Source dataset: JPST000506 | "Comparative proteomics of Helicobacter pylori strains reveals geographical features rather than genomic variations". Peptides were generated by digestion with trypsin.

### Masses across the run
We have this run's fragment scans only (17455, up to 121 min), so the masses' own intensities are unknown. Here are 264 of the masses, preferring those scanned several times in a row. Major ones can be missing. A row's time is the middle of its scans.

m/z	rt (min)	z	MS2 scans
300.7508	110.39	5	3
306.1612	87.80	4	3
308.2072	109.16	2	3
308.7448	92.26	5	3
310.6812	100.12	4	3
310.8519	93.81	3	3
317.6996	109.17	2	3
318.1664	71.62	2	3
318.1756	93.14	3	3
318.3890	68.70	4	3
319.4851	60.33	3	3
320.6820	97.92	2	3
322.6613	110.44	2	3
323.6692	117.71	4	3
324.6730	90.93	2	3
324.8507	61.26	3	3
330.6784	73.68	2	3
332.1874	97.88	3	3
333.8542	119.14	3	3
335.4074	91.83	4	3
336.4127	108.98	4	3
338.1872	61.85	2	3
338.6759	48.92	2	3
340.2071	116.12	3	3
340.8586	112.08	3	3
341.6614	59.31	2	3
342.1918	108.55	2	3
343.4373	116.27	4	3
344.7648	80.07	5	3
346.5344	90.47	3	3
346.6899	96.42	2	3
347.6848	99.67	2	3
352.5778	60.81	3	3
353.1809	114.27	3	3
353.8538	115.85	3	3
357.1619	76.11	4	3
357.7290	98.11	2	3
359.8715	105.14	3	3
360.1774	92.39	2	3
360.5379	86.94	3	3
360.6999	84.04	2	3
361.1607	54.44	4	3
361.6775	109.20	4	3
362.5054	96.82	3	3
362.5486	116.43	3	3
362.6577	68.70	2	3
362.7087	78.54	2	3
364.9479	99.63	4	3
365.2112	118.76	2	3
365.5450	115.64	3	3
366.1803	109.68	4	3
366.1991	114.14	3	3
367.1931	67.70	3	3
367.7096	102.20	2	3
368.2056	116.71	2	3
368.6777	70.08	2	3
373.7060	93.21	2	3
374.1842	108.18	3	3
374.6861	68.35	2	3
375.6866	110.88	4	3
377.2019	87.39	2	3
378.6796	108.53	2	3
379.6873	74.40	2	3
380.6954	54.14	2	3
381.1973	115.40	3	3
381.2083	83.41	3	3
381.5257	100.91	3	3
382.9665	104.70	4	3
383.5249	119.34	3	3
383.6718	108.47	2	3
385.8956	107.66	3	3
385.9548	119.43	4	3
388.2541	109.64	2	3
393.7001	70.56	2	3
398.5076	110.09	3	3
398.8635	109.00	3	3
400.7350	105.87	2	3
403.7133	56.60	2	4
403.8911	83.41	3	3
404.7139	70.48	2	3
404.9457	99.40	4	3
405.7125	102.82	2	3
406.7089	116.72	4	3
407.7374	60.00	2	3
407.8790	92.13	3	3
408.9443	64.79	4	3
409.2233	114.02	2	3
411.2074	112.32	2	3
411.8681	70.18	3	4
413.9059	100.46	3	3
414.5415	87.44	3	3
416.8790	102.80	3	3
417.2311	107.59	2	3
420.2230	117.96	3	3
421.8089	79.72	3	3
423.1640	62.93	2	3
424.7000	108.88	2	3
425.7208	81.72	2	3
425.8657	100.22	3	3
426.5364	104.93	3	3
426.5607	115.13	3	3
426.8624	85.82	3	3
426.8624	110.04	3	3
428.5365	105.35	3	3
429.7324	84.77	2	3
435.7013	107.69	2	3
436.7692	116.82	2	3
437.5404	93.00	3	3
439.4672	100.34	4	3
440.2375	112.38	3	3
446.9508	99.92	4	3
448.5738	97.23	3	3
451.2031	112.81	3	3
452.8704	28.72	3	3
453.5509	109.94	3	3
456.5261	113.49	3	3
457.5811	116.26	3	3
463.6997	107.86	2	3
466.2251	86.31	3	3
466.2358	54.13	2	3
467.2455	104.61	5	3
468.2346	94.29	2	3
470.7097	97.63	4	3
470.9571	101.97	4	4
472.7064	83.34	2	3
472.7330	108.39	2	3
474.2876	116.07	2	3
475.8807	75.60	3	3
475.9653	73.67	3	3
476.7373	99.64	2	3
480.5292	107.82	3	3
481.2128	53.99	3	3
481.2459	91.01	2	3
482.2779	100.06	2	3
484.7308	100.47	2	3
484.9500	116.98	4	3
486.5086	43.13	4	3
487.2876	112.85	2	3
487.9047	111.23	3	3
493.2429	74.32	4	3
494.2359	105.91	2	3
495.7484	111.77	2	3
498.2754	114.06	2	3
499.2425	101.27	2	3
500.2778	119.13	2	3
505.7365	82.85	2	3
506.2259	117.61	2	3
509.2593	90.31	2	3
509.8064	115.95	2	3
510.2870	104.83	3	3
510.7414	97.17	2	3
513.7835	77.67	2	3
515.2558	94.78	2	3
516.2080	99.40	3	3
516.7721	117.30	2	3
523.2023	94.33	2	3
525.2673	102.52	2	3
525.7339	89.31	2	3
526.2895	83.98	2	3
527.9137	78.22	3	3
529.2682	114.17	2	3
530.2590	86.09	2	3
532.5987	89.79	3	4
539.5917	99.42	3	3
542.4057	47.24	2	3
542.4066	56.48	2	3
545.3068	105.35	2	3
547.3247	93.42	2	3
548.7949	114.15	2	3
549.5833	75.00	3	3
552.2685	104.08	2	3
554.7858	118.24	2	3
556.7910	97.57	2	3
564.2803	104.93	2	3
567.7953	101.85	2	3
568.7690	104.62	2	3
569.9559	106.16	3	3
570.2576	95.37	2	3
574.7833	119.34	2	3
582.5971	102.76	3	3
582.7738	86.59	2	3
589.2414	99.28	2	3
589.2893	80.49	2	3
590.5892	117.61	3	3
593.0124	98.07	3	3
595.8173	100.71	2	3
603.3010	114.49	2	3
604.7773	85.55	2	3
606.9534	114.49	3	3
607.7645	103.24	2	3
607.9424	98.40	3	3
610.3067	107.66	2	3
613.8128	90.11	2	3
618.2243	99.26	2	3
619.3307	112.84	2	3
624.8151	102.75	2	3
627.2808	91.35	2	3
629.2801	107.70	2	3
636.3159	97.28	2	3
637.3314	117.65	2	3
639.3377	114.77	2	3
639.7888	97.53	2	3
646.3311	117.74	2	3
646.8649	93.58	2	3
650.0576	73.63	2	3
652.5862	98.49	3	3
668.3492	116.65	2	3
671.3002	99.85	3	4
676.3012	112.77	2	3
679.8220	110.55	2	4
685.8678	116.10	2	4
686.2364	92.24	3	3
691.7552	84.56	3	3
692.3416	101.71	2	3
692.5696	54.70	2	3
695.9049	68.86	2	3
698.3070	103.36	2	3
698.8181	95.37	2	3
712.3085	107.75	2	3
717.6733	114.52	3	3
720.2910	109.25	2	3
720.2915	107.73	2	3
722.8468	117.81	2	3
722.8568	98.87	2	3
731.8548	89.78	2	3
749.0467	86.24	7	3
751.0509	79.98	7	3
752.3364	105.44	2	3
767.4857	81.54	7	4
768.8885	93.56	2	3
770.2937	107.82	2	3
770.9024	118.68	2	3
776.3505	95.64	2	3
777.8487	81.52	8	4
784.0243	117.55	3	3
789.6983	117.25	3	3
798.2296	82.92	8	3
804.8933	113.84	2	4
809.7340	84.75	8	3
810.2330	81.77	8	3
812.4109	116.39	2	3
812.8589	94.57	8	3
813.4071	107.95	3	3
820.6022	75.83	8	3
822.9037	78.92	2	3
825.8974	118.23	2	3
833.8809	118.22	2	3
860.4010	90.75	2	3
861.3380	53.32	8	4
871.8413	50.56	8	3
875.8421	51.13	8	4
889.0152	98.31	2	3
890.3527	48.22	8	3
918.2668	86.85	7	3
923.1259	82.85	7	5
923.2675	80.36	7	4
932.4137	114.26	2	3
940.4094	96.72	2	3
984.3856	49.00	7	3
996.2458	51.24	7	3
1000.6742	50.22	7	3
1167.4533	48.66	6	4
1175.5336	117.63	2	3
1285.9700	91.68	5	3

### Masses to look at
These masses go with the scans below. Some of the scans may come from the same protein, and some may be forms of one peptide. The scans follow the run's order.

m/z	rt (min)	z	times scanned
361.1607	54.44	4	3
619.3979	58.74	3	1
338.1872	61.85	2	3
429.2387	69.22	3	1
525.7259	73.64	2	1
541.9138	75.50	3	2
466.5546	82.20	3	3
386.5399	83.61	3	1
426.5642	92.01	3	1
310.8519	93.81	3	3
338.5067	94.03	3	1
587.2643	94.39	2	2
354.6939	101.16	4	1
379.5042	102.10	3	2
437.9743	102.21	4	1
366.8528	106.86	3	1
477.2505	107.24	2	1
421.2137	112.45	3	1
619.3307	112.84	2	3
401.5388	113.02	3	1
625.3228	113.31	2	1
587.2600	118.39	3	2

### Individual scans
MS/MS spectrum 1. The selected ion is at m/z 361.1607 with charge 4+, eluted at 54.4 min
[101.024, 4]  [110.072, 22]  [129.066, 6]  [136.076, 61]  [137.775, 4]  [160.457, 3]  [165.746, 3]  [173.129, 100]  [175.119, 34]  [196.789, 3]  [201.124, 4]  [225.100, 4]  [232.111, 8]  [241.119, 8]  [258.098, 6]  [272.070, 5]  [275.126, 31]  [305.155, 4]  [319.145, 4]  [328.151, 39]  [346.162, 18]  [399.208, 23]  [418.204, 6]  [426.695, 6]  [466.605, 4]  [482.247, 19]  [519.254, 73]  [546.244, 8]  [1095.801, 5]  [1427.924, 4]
Likeliest peptide: HHAYQC(+57.02)VM(+15.99)SHR, 0.99
Matched peaks: 175.119 y1 | 399.208 y3 | 546.244 y4 | 275.126 b2 | 346.162 b3 | 319.145 b5++ | 482.247 y4-CH4SO | 328.151 b3-H2O | 225.100 internal SH | 110.072 Imm-H | 136.076 Imm-Y

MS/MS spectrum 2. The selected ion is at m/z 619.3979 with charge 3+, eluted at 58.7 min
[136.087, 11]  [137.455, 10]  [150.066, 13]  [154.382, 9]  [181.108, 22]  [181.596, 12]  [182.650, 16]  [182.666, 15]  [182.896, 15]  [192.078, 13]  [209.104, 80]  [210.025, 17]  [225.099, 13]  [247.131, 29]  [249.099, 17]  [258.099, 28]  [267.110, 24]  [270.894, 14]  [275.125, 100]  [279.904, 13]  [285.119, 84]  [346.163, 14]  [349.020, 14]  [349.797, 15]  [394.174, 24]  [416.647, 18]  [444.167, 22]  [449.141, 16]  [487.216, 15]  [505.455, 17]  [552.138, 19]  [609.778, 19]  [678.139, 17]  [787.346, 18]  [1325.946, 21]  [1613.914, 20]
Likeliest peptide: no peptide assigned

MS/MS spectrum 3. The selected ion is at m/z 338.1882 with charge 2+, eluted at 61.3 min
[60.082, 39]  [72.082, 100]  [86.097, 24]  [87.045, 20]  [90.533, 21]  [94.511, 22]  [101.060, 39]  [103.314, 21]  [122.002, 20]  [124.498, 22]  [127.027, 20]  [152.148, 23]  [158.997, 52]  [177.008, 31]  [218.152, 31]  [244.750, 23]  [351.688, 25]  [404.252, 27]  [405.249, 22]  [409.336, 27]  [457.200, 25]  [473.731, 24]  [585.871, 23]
Likeliest peptide: unidentified

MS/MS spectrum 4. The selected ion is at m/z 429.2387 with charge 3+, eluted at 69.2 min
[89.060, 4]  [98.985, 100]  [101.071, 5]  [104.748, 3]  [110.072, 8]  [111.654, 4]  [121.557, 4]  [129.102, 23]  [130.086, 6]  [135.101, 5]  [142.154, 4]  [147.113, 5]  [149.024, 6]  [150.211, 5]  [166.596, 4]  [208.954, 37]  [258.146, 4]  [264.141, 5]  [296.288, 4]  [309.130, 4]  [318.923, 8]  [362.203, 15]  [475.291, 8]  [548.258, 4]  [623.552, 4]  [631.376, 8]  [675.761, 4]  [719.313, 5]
Likeliest peptide: KFHNQGVISQK, 0.99
Matched peaks: 147.113 y1 | 362.203 y3 | 475.291 y4 | 631.376 y6 | 264.141 b4++ | 129.102 y1-H2O | 130.086 y1-NH3 | 258.146 y2-NH3 | 101.071 Imm-Q | 110.072 Imm-H

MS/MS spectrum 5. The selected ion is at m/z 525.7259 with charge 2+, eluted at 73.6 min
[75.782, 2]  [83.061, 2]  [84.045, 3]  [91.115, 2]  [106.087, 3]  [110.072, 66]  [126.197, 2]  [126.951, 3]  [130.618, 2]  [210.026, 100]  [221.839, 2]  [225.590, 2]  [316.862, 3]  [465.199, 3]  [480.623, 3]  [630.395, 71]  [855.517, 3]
Likeliest peptide: no reliable match

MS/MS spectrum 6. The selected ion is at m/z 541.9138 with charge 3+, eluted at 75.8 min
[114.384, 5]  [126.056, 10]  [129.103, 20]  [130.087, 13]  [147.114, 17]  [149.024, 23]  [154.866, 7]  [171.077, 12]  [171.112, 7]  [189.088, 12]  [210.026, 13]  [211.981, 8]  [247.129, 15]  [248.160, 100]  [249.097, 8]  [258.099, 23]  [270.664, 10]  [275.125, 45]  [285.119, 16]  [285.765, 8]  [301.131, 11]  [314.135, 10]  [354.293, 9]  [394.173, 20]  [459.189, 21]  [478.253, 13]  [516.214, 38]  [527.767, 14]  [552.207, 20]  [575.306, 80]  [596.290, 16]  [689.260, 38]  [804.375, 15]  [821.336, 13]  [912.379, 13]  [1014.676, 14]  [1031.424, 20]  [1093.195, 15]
Likeliest peptide: ESSEHHLDNPTETK, 0.99
Matched peaks: 147.114 y1 | 248.160 y2 | 478.253 y4 | 575.306 y5 | 804.375 y7 | 527.767 y9++ | 596.290 y10++ | 129.103 y1-H2O | 130.087 y1-NH3 | 394.173 y7-NH3++ | 552.207 b5-H2O | 689.260 b6-H2O | 459.189 b8-H2O++ | 1031.424 b9-H2O | 516.214 b9-H2O++ | 189.088 a2 | 247.129 internal HH-CO | 275.125 internal HH

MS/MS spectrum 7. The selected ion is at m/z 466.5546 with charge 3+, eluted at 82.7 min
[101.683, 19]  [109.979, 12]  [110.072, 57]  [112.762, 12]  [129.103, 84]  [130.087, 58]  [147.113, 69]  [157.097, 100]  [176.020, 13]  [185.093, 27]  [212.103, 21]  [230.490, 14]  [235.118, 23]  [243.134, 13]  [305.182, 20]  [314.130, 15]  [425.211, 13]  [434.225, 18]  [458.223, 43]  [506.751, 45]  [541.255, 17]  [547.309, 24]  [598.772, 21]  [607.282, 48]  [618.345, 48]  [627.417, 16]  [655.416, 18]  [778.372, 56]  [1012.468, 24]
Likeliest peptide: SPNSPHC(+57.02)AIESAK, 0.99
Matched peaks: 147.113 y1 | 305.182 y3 | 434.225 y4 | 547.309 y5 | 618.345 y6 | 778.372 y7 | 458.223 y8++ | 1012.468 y9 | 506.751 y9++ | 607.282 y11++ | 185.093 b2 | 129.103 y1-H2O | 130.087 y1-NH3 | 541.255 y10-H2O++ | 598.772 y11-NH3++ | 157.097 a2 | 212.103 internal PN | 235.118 internal PH | 243.134 internal IE | 110.072 Imm-H

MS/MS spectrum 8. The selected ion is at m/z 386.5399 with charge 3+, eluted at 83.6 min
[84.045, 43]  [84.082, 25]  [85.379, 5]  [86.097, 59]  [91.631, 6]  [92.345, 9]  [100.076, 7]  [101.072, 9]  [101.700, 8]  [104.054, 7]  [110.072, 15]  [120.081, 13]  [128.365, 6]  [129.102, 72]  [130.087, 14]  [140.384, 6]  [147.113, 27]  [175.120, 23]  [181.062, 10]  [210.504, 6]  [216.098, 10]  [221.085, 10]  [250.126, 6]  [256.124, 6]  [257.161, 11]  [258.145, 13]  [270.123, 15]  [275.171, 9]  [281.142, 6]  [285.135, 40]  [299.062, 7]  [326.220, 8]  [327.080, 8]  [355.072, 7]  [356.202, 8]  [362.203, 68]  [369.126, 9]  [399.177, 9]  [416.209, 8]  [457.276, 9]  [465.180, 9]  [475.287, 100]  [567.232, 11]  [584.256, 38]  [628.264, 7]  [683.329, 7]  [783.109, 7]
Against scan 4, the neutral mass is about 128.10 Da lighter. Recurring here: scan 4's y1, y3 and y4.
Likeliest peptide: FHNQGVISQK, 0.99
Matched peaks: 147.113 y1 | 275.171 y2 | 362.203 y3 | 475.287 y4 | 285.135 b2 | 399.177 b3 | 584.256 b5 | 683.329 b6 | 129.102 y1-H2O | 130.087 y1-NH3 | 257.161 y2-H2O | 258.145 y2-NH3 | 457.276 y4-H2O | 567.232 b5-NH3 | 216.098 internal SQ | 84.045 Imm-Q-NH3 | 84.082 Imm-K-NH3 | 86.097 Imm-L/I | 101.072 Imm-Q | 110.072 Imm-H | 120.081 Imm-F

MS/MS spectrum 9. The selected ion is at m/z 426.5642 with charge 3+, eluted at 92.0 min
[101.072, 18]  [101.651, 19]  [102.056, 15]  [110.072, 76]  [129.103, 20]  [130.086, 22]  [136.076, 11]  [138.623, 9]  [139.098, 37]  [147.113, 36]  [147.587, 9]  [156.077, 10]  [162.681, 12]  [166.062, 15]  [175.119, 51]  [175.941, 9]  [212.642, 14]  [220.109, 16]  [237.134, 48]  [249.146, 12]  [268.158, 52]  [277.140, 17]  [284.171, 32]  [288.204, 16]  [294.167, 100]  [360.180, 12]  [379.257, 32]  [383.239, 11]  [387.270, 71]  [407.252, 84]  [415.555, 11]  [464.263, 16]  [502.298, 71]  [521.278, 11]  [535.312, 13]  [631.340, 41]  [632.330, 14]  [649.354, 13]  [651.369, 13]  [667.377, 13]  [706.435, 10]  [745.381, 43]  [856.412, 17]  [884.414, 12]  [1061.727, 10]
Likeliest peptide: VHGGIM(+15.99)GNIVHK, 0.99
Matched peaks: 147.113 y1 | 284.171 y2 | 383.239 y3 | 521.278 y10++ | 237.134 b2 | 464.263 b5 | 129.103 y1-H2O | 130.086 y1-NH3 | 110.072 Imm-H

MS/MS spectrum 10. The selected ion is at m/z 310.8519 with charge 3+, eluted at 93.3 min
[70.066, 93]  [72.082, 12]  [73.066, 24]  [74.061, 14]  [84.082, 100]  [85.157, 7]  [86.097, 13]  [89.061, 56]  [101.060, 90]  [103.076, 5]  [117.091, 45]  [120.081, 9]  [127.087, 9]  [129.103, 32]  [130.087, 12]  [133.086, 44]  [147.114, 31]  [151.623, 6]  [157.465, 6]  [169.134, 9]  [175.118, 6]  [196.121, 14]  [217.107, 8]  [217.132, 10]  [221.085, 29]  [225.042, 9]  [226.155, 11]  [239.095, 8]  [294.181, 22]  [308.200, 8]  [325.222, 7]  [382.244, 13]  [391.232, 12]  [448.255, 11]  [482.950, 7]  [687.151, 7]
Likeliest peptide: KPVGTGPFK, 0.95
Matched peaks: 147.114 y1 | 74.061 y1++ | 294.181 y2 | 391.232 y3 | 196.121 y3++ | 448.255 y4 | 226.155 b2 | 325.222 b3 | 382.244 b4 | 129.103 y1-H2O | 130.087 y1-NH3 | 308.200 b3-NH3 | 70.066 Imm-P | 72.082 Imm-V | 84.082 Imm-K-NH3 | 120.081 Imm-F

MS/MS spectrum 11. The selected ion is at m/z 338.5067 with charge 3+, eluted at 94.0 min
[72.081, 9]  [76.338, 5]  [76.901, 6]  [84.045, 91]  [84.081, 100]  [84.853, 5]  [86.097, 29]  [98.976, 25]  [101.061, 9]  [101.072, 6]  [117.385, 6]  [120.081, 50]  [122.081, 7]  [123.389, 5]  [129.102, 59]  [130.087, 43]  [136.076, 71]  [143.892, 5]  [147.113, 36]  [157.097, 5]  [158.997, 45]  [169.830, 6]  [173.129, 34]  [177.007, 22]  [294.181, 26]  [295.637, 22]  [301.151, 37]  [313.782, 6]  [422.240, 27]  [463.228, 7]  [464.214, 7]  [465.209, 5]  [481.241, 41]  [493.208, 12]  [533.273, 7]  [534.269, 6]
Likeliest peptide: KGDYQGAFK, 0.99
Matched peaks: 147.113 y1 | 294.181 y2 | 422.240 y4 | 301.151 b3 | 464.214 b4 | 129.102 y1-H2O | 130.087 y1-NH3 | 533.273 y5-NH3 | 84.045 Imm-Q-NH3 | 84.081 Imm-K-NH3 | 101.072 Imm-Q | 120.081 Imm-F | 136.076 Imm-Y

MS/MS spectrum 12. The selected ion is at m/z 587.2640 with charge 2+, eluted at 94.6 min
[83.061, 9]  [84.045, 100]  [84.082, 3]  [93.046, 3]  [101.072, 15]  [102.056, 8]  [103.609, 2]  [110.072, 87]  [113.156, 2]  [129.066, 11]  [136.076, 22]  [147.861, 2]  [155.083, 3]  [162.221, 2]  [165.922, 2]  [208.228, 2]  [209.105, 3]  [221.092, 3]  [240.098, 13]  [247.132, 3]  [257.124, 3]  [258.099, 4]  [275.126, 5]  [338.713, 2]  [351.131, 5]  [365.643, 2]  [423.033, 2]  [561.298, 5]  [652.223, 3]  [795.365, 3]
Likeliest peptide: YGGTSM(+15.99)GSIER, 0.90
Matched peaks: 561.298 y5 | 795.365 y7 | 221.092 b2 | 84.045 Imm-E-H2O | 102.056 Imm-E | 136.076 Imm-Y

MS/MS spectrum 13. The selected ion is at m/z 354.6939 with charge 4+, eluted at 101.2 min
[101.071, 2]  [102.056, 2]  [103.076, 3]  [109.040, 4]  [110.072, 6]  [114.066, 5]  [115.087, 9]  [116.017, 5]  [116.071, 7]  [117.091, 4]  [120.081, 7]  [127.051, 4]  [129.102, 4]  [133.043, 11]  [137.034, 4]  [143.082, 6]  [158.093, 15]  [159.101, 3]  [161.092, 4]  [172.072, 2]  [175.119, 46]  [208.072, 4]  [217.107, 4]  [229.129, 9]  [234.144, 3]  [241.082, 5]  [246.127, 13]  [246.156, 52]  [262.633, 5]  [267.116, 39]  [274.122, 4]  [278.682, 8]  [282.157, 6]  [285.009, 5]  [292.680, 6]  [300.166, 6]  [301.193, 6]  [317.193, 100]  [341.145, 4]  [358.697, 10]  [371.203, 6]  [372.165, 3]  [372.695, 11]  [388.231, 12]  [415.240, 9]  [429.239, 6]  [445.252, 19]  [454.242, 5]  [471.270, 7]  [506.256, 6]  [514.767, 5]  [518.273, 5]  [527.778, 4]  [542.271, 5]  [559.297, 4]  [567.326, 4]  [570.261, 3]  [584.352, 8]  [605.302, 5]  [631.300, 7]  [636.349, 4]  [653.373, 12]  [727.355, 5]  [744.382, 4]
Likeliest peptide: KRGEIC(+57.02)INGAAAR, 0.99
Matched peaks: 175.119 y1 | 246.156 y2 | 317.193 y3 | 159.101 y3++ | 388.231 y4 | 445.252 y5 | 559.297 y6 | 471.270 b4 | 584.352 b5 | 292.680 b5++ | 744.382 b6 | 372.695 b6++ | 429.239 b7++ | 514.767 b9++ | 158.093 y1-NH3 | 229.129 y2-NH3 | 300.166 y3-NH3 | 371.203 y4-NH3 | 542.271 y6-NH3 | 454.242 b4-NH3 | 567.326 b5-NH3 | 727.355 b6-NH3 | 506.256 b9-NH3++ | 115.087 internal AA-CO | 143.082 internal AA | 172.072 internal NG | 246.127 internal IC(+57.02)-CO | 274.122 internal IC(+57.02) | 102.056 Imm-E | 133.043 Imm-C(cam)

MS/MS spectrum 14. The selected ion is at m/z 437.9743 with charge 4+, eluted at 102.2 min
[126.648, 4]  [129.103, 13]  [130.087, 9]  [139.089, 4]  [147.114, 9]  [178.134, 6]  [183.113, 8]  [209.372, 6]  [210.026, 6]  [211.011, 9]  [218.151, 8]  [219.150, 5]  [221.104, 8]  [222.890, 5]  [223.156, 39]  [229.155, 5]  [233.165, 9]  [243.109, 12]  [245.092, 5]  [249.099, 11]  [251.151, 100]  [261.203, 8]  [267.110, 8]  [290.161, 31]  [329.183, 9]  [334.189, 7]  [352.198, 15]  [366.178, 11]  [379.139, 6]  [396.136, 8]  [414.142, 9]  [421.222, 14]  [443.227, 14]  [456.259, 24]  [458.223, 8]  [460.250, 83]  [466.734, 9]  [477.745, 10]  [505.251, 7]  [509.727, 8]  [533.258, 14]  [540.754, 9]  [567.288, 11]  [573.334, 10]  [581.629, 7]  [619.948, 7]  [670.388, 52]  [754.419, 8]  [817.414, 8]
Likeliest peptide: HLTSQVEHM(+15.99)PLNQAK, 0.99
Matched peaks: 147.114 y1 | 218.151 y2 | 460.250 y4 | 573.334 y5 | 670.388 y6 | 817.414 y7 | 477.745 y8++ | 251.151 b2 | 352.198 b3 | 567.288 b5 | 466.734 b8++ | 129.103 y1-H2O | 130.087 y1-NH3 | 329.183 y3-NH3 | 443.227 y4-NH3 | 533.258 y9-H2O++ | 334.189 b3-H2O | 421.222 b4-H2O | 458.223 b8-NH3++ | 223.156 a2 | 243.109 internal NQ | 249.099 internal EH-H2O | 267.110 internal EH | 366.178 internal VEH | 396.136 internal EHM(+15.99)-H2O | 414.142 internal EHM(+15.99)

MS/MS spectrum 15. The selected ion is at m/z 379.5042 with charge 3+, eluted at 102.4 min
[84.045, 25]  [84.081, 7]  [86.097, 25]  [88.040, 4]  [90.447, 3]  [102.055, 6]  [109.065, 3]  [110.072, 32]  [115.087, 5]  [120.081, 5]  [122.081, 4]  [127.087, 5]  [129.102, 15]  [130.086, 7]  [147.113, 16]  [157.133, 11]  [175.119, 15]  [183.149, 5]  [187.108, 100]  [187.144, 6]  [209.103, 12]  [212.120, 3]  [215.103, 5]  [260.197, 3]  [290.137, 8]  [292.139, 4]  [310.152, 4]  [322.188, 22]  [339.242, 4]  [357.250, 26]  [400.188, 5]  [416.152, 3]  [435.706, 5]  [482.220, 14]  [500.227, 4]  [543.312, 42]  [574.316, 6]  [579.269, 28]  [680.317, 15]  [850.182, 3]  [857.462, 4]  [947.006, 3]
Likeliest peptide: M(+15.99)TAHTPC(+57.02)FR, 0.99
Matched peaks: 175.119 y1 | 322.188 y2 | 482.220 y3 | 579.269 y4 | 290.137 y4++ | 680.317 y5 | 400.188 y6-H2O++ | 435.706 y7-H2O++ | 292.139 internal TAH-H2O | 310.152 internal TAH | 110.072 Imm-H | 120.081 Imm-F

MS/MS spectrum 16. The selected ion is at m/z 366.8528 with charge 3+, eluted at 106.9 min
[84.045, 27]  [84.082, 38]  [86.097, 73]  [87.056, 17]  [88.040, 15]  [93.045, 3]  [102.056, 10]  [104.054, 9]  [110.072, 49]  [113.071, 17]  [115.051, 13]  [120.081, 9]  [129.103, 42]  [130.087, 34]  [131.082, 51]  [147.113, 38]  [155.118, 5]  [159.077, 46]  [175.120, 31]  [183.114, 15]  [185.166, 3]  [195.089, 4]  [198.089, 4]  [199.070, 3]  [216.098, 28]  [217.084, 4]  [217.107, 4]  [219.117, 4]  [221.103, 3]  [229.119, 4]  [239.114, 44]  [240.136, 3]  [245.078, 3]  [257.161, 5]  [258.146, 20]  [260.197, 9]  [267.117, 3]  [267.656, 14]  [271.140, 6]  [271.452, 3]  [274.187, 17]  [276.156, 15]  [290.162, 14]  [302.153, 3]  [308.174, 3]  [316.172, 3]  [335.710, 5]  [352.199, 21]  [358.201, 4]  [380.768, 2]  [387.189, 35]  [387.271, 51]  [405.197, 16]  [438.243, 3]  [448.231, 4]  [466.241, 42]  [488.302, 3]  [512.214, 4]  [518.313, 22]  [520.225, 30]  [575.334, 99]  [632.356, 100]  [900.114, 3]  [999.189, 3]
Likeliest peptide: HTLNLDEEK, 0.99
Matched peaks: 147.113 y1 | 276.156 y2 | 405.197 y3 | 520.225 y4 | 239.114 b2 | 352.199 b3 | 466.241 b4 | 129.103 y1-H2O | 130.087 y1-NH3 | 258.146 y2-H2O | 387.189 y3-H2O | 221.103 b2-H2O | 448.231 b4-H2O | 438.243 a4 | 84.045 Imm-E-H2O | 84.082 Imm-K-NH3 | 86.097 Imm-L/I | 87.056 Imm-N | 88.040 Imm-D | 102.056 Imm-E | 110.072 Imm-H

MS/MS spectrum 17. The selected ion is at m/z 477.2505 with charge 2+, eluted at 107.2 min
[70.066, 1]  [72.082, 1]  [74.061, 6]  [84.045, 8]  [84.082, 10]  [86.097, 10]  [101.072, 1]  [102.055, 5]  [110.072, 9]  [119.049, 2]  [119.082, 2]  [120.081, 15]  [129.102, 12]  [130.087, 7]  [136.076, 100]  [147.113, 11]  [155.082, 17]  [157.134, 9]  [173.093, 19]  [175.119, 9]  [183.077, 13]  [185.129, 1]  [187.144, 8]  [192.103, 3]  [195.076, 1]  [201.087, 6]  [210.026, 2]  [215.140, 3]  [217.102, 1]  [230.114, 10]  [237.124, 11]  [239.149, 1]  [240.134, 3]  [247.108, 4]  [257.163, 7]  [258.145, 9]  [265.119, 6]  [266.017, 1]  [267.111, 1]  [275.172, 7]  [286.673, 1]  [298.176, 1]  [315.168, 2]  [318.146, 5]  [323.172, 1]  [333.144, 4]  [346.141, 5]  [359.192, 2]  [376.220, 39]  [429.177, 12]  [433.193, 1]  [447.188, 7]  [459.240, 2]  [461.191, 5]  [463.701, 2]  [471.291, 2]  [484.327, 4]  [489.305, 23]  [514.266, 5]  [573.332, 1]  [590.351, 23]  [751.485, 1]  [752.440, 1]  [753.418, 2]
Likeliest peptide: EAYTITQK, 0.99
Matched peaks: 147.113 y1 | 275.172 y2 | 376.220 y3 | 489.305 y4 | 590.351 y5 | 753.418 y6 | 201.087 b2 | 129.102 y1-H2O | 130.087 y1-NH3 | 257.163 y2-H2O | 258.145 y2-NH3 | 359.192 y3-NH3 | 471.291 y4-H2O | 286.673 y5-H2O++ | 183.077 b2-H2O | 346.141 b3-H2O | 447.188 b4-H2O | 102.055 a1 | 173.093 a2 | 187.144 internal TI-CO | 215.140 internal TI | 230.114 internal TQ | 237.124 internal YT-CO | 247.108 internal YT-H2O | 265.119 internal YT | 74.061 Imm-T | 84.045 Imm-E-H2O | 84.082 Imm-K-NH3 | 86.097 Imm-L/I | 101.072 Imm-Q | 136.076 Imm-Y

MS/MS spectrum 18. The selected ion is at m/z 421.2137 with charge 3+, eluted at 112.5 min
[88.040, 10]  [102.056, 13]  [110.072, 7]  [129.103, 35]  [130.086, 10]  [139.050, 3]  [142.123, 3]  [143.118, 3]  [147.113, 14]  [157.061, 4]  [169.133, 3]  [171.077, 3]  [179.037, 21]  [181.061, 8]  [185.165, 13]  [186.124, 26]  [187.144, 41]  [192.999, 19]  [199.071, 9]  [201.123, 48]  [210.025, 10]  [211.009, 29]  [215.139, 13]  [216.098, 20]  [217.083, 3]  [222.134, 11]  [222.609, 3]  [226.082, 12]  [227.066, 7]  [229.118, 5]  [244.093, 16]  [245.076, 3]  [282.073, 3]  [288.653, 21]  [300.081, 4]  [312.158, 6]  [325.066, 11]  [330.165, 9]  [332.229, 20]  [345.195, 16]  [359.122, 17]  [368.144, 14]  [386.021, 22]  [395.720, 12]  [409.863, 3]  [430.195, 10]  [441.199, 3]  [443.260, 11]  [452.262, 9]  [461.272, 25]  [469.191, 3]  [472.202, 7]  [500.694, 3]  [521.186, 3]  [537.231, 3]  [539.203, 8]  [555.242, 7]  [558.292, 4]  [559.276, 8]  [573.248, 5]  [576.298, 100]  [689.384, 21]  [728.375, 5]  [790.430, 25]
Likeliest peptide: NEDITIN(+0.98)EGKK, 0.99
Matched peaks: 147.113 y1 | 332.229 y3 | 461.272 y4 | 576.298 y5 | 288.653 y5++ | 689.384 y6 | 345.195 y6++ | 790.430 y7 | 395.720 y7++ | 452.262 y8++ | 244.093 b2 | 359.122 b3 | 472.202 b4 | 573.248 b5 | 129.103 y1-H2O | 130.086 y1-NH3 | 443.260 y4-H2O | 222.134 y4-H2O++ | 558.292 y5-H2O | 559.276 y5-NH3 | 226.082 b2-H2O | 227.066 b2-NH3 | 555.242 b5-H2O | 216.098 a2 | 186.124 internal GK | 187.144 internal IT-CO | 201.123 internal DI-CO | 215.139 internal IT | 217.083 internal ED-CO | 229.118 internal DI | 245.076 internal ED | 312.158 internal DIT-H2O | 330.165 internal DIT | 430.195 internal N(+0.98)EGK | 88.040 Imm-D | 102.056 Imm-E

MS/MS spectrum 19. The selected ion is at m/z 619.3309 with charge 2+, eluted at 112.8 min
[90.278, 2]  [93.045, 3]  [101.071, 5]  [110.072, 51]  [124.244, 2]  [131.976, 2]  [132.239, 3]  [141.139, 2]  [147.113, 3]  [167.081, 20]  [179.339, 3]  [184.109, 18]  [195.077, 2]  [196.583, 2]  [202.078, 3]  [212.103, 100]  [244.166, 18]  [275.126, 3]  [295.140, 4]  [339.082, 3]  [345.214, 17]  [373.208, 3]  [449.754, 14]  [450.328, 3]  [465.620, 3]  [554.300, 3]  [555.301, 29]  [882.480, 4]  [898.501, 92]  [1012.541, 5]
Likeliest peptide: GAPNPNTQITPK, 0.99
Matched peaks: 147.113 y1 | 244.166 y2 | 345.214 y3 | 898.501 y8 | 449.754 y8++ | 1012.541 y9 | 555.301 y10++ | 101.071 a2 | 184.109 internal PN-CO | 212.103 internal PN

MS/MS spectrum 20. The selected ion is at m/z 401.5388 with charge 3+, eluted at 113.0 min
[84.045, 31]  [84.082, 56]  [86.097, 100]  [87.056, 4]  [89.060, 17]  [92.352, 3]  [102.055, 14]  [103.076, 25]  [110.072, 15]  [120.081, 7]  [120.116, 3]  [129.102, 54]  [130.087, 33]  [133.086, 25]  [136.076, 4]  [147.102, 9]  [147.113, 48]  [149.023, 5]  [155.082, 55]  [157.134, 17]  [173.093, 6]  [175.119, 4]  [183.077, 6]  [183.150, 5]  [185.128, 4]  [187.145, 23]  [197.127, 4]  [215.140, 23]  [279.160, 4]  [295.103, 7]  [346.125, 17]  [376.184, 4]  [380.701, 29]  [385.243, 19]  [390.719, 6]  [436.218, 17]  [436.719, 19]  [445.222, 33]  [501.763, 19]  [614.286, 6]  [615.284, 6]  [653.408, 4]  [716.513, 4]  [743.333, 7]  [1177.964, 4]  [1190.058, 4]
Likeliest peptide: EALELRDNDK, 0.95
Matched peaks: 147.113 y1 | 376.184 y3 | 380.701 y6++ | 445.222 y7++ | 501.763 y8++ | 129.102 y1-H2O | 130.087 y1-NH3 | 436.218 y7-H2O++ | 183.077 b2-H2O | 102.055 a1 | 173.093 a2 | 84.045 Imm-E-H2O | 84.082 Imm-K-NH3 | 86.097 Imm-L/I | 87.056 Imm-N

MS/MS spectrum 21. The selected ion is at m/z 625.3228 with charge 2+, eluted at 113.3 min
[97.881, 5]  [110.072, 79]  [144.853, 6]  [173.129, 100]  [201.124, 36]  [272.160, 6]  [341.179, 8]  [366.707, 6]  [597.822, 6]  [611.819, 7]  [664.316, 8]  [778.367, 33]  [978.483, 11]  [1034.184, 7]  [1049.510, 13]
Likeliest peptide: SLASINTNSNTK, 0.90
Matched peaks: 664.316 y6 | 778.367 y7 | 978.483 y9 | 1049.510 y10 | 201.124 b2 | 272.160 b3 | 341.179 b4-H2O | 173.129 a2

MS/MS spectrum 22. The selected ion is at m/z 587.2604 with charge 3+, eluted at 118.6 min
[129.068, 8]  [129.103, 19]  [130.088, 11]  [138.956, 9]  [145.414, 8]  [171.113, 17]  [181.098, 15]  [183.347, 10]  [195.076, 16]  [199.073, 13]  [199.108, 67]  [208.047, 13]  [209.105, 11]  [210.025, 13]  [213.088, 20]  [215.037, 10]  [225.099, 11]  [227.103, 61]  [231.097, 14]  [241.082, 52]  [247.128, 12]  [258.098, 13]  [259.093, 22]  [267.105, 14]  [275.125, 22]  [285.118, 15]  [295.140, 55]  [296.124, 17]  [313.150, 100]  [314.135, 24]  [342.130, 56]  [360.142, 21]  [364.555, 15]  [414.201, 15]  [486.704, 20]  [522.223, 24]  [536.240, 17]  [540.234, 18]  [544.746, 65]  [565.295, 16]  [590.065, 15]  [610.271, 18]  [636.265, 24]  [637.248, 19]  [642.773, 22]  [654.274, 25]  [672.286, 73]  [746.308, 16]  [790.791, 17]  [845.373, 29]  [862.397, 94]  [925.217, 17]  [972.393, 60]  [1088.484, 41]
Likeliest peptide: EETPTNPESNKGDENV, 0.90
Matched peaks: 862.397 y8 | 1088.484 y10 | 544.746 y10++ | 259.093 b2 | 360.142 b3 | 672.286 b6 | 845.373 y8-NH3 | 536.240 y10-NH3++ | 241.082 b2-H2O | 342.130 b3-H2O | 540.234 b5-H2O | 654.274 b6-H2O | 231.097 a2 | 295.140 internal PTN-H2O | 296.124 internal PES-H2O | 313.150 internal PTN | 314.135 internal PES | 414.201 internal TPTN

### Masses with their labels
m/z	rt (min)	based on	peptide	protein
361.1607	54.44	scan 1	HHAYQC(+57.02)VM(+15.99)SHR	eno
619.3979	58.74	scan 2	unknown	-
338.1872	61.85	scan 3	unknown	-
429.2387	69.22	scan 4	KFHNQGVISQK	Outer membrane protein (A0A438ZIQ3)
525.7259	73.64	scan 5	unknown	-
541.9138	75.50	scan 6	ESSEHHLDNPTETK	Cag pathogenicity island protein (Q75XH1)
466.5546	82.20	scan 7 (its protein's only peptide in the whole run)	SPNSPHC(+57.02)AIESAK	guaA (rests on one peptide)
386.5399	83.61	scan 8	FHNQGVISQK	Outer membrane protein (A0A438ZIQ3)
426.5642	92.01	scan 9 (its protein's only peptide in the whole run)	VHGGIM(+15.99)GNIVHK	Carboxylate transporter (A0A518YGE0) (rests on one peptide)
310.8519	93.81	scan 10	KPVGTGPFK	hbpA
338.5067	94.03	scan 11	KGDYQGAFK	Beta-lactamase (A5JGF3)
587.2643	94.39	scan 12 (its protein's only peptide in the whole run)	YGGTSM(+15.99)GSIER	lysC (rests on one peptide)
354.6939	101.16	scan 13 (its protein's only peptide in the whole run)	KRGEIC(+57.02)INGAAAR	panD (rests on one peptide)
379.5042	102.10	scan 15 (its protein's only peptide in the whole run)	M(+15.99)TAHTPC(+57.02)FR	serS (rests on one peptide)
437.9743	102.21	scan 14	HLTSQVEHM(+15.99)PLNQAK	alaS
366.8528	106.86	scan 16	HTLNLDEEK	M3 family oligoendopeptidase (A0A7K1NZH6)
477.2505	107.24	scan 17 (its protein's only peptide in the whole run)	EAYTITQK	atpF (rests on one peptide)
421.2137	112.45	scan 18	NEDITIN(+0.98)EGKK	ureA
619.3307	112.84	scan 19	GAPNPNTQITPK	Beta-lactamase (A5JGF3)
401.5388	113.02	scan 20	EALELRDNDK	eno
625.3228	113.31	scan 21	SLASINTNSNTK	tonB
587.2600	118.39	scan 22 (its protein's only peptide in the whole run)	EETPTNPESNKGDENV	nuoI (rests on one peptide)

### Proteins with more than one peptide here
- Scans 1 and 20: 2 peptides of Enolase (eno, P48285). These scans cover residues 47-56 and 357-367 of its 426 residues.
- Scans 4 and 8: 2 peptides of Outer membrane protein (EC574_04840, A0A438ZIQ3). These scans cover residues 1180-1190 of its 1229 residues.
- Scans 11 and 19: 2 peptides of Beta-lactamase (hp0628, A5JGF3). These scans cover residues 40-51 and 80-88 of its 352 residues.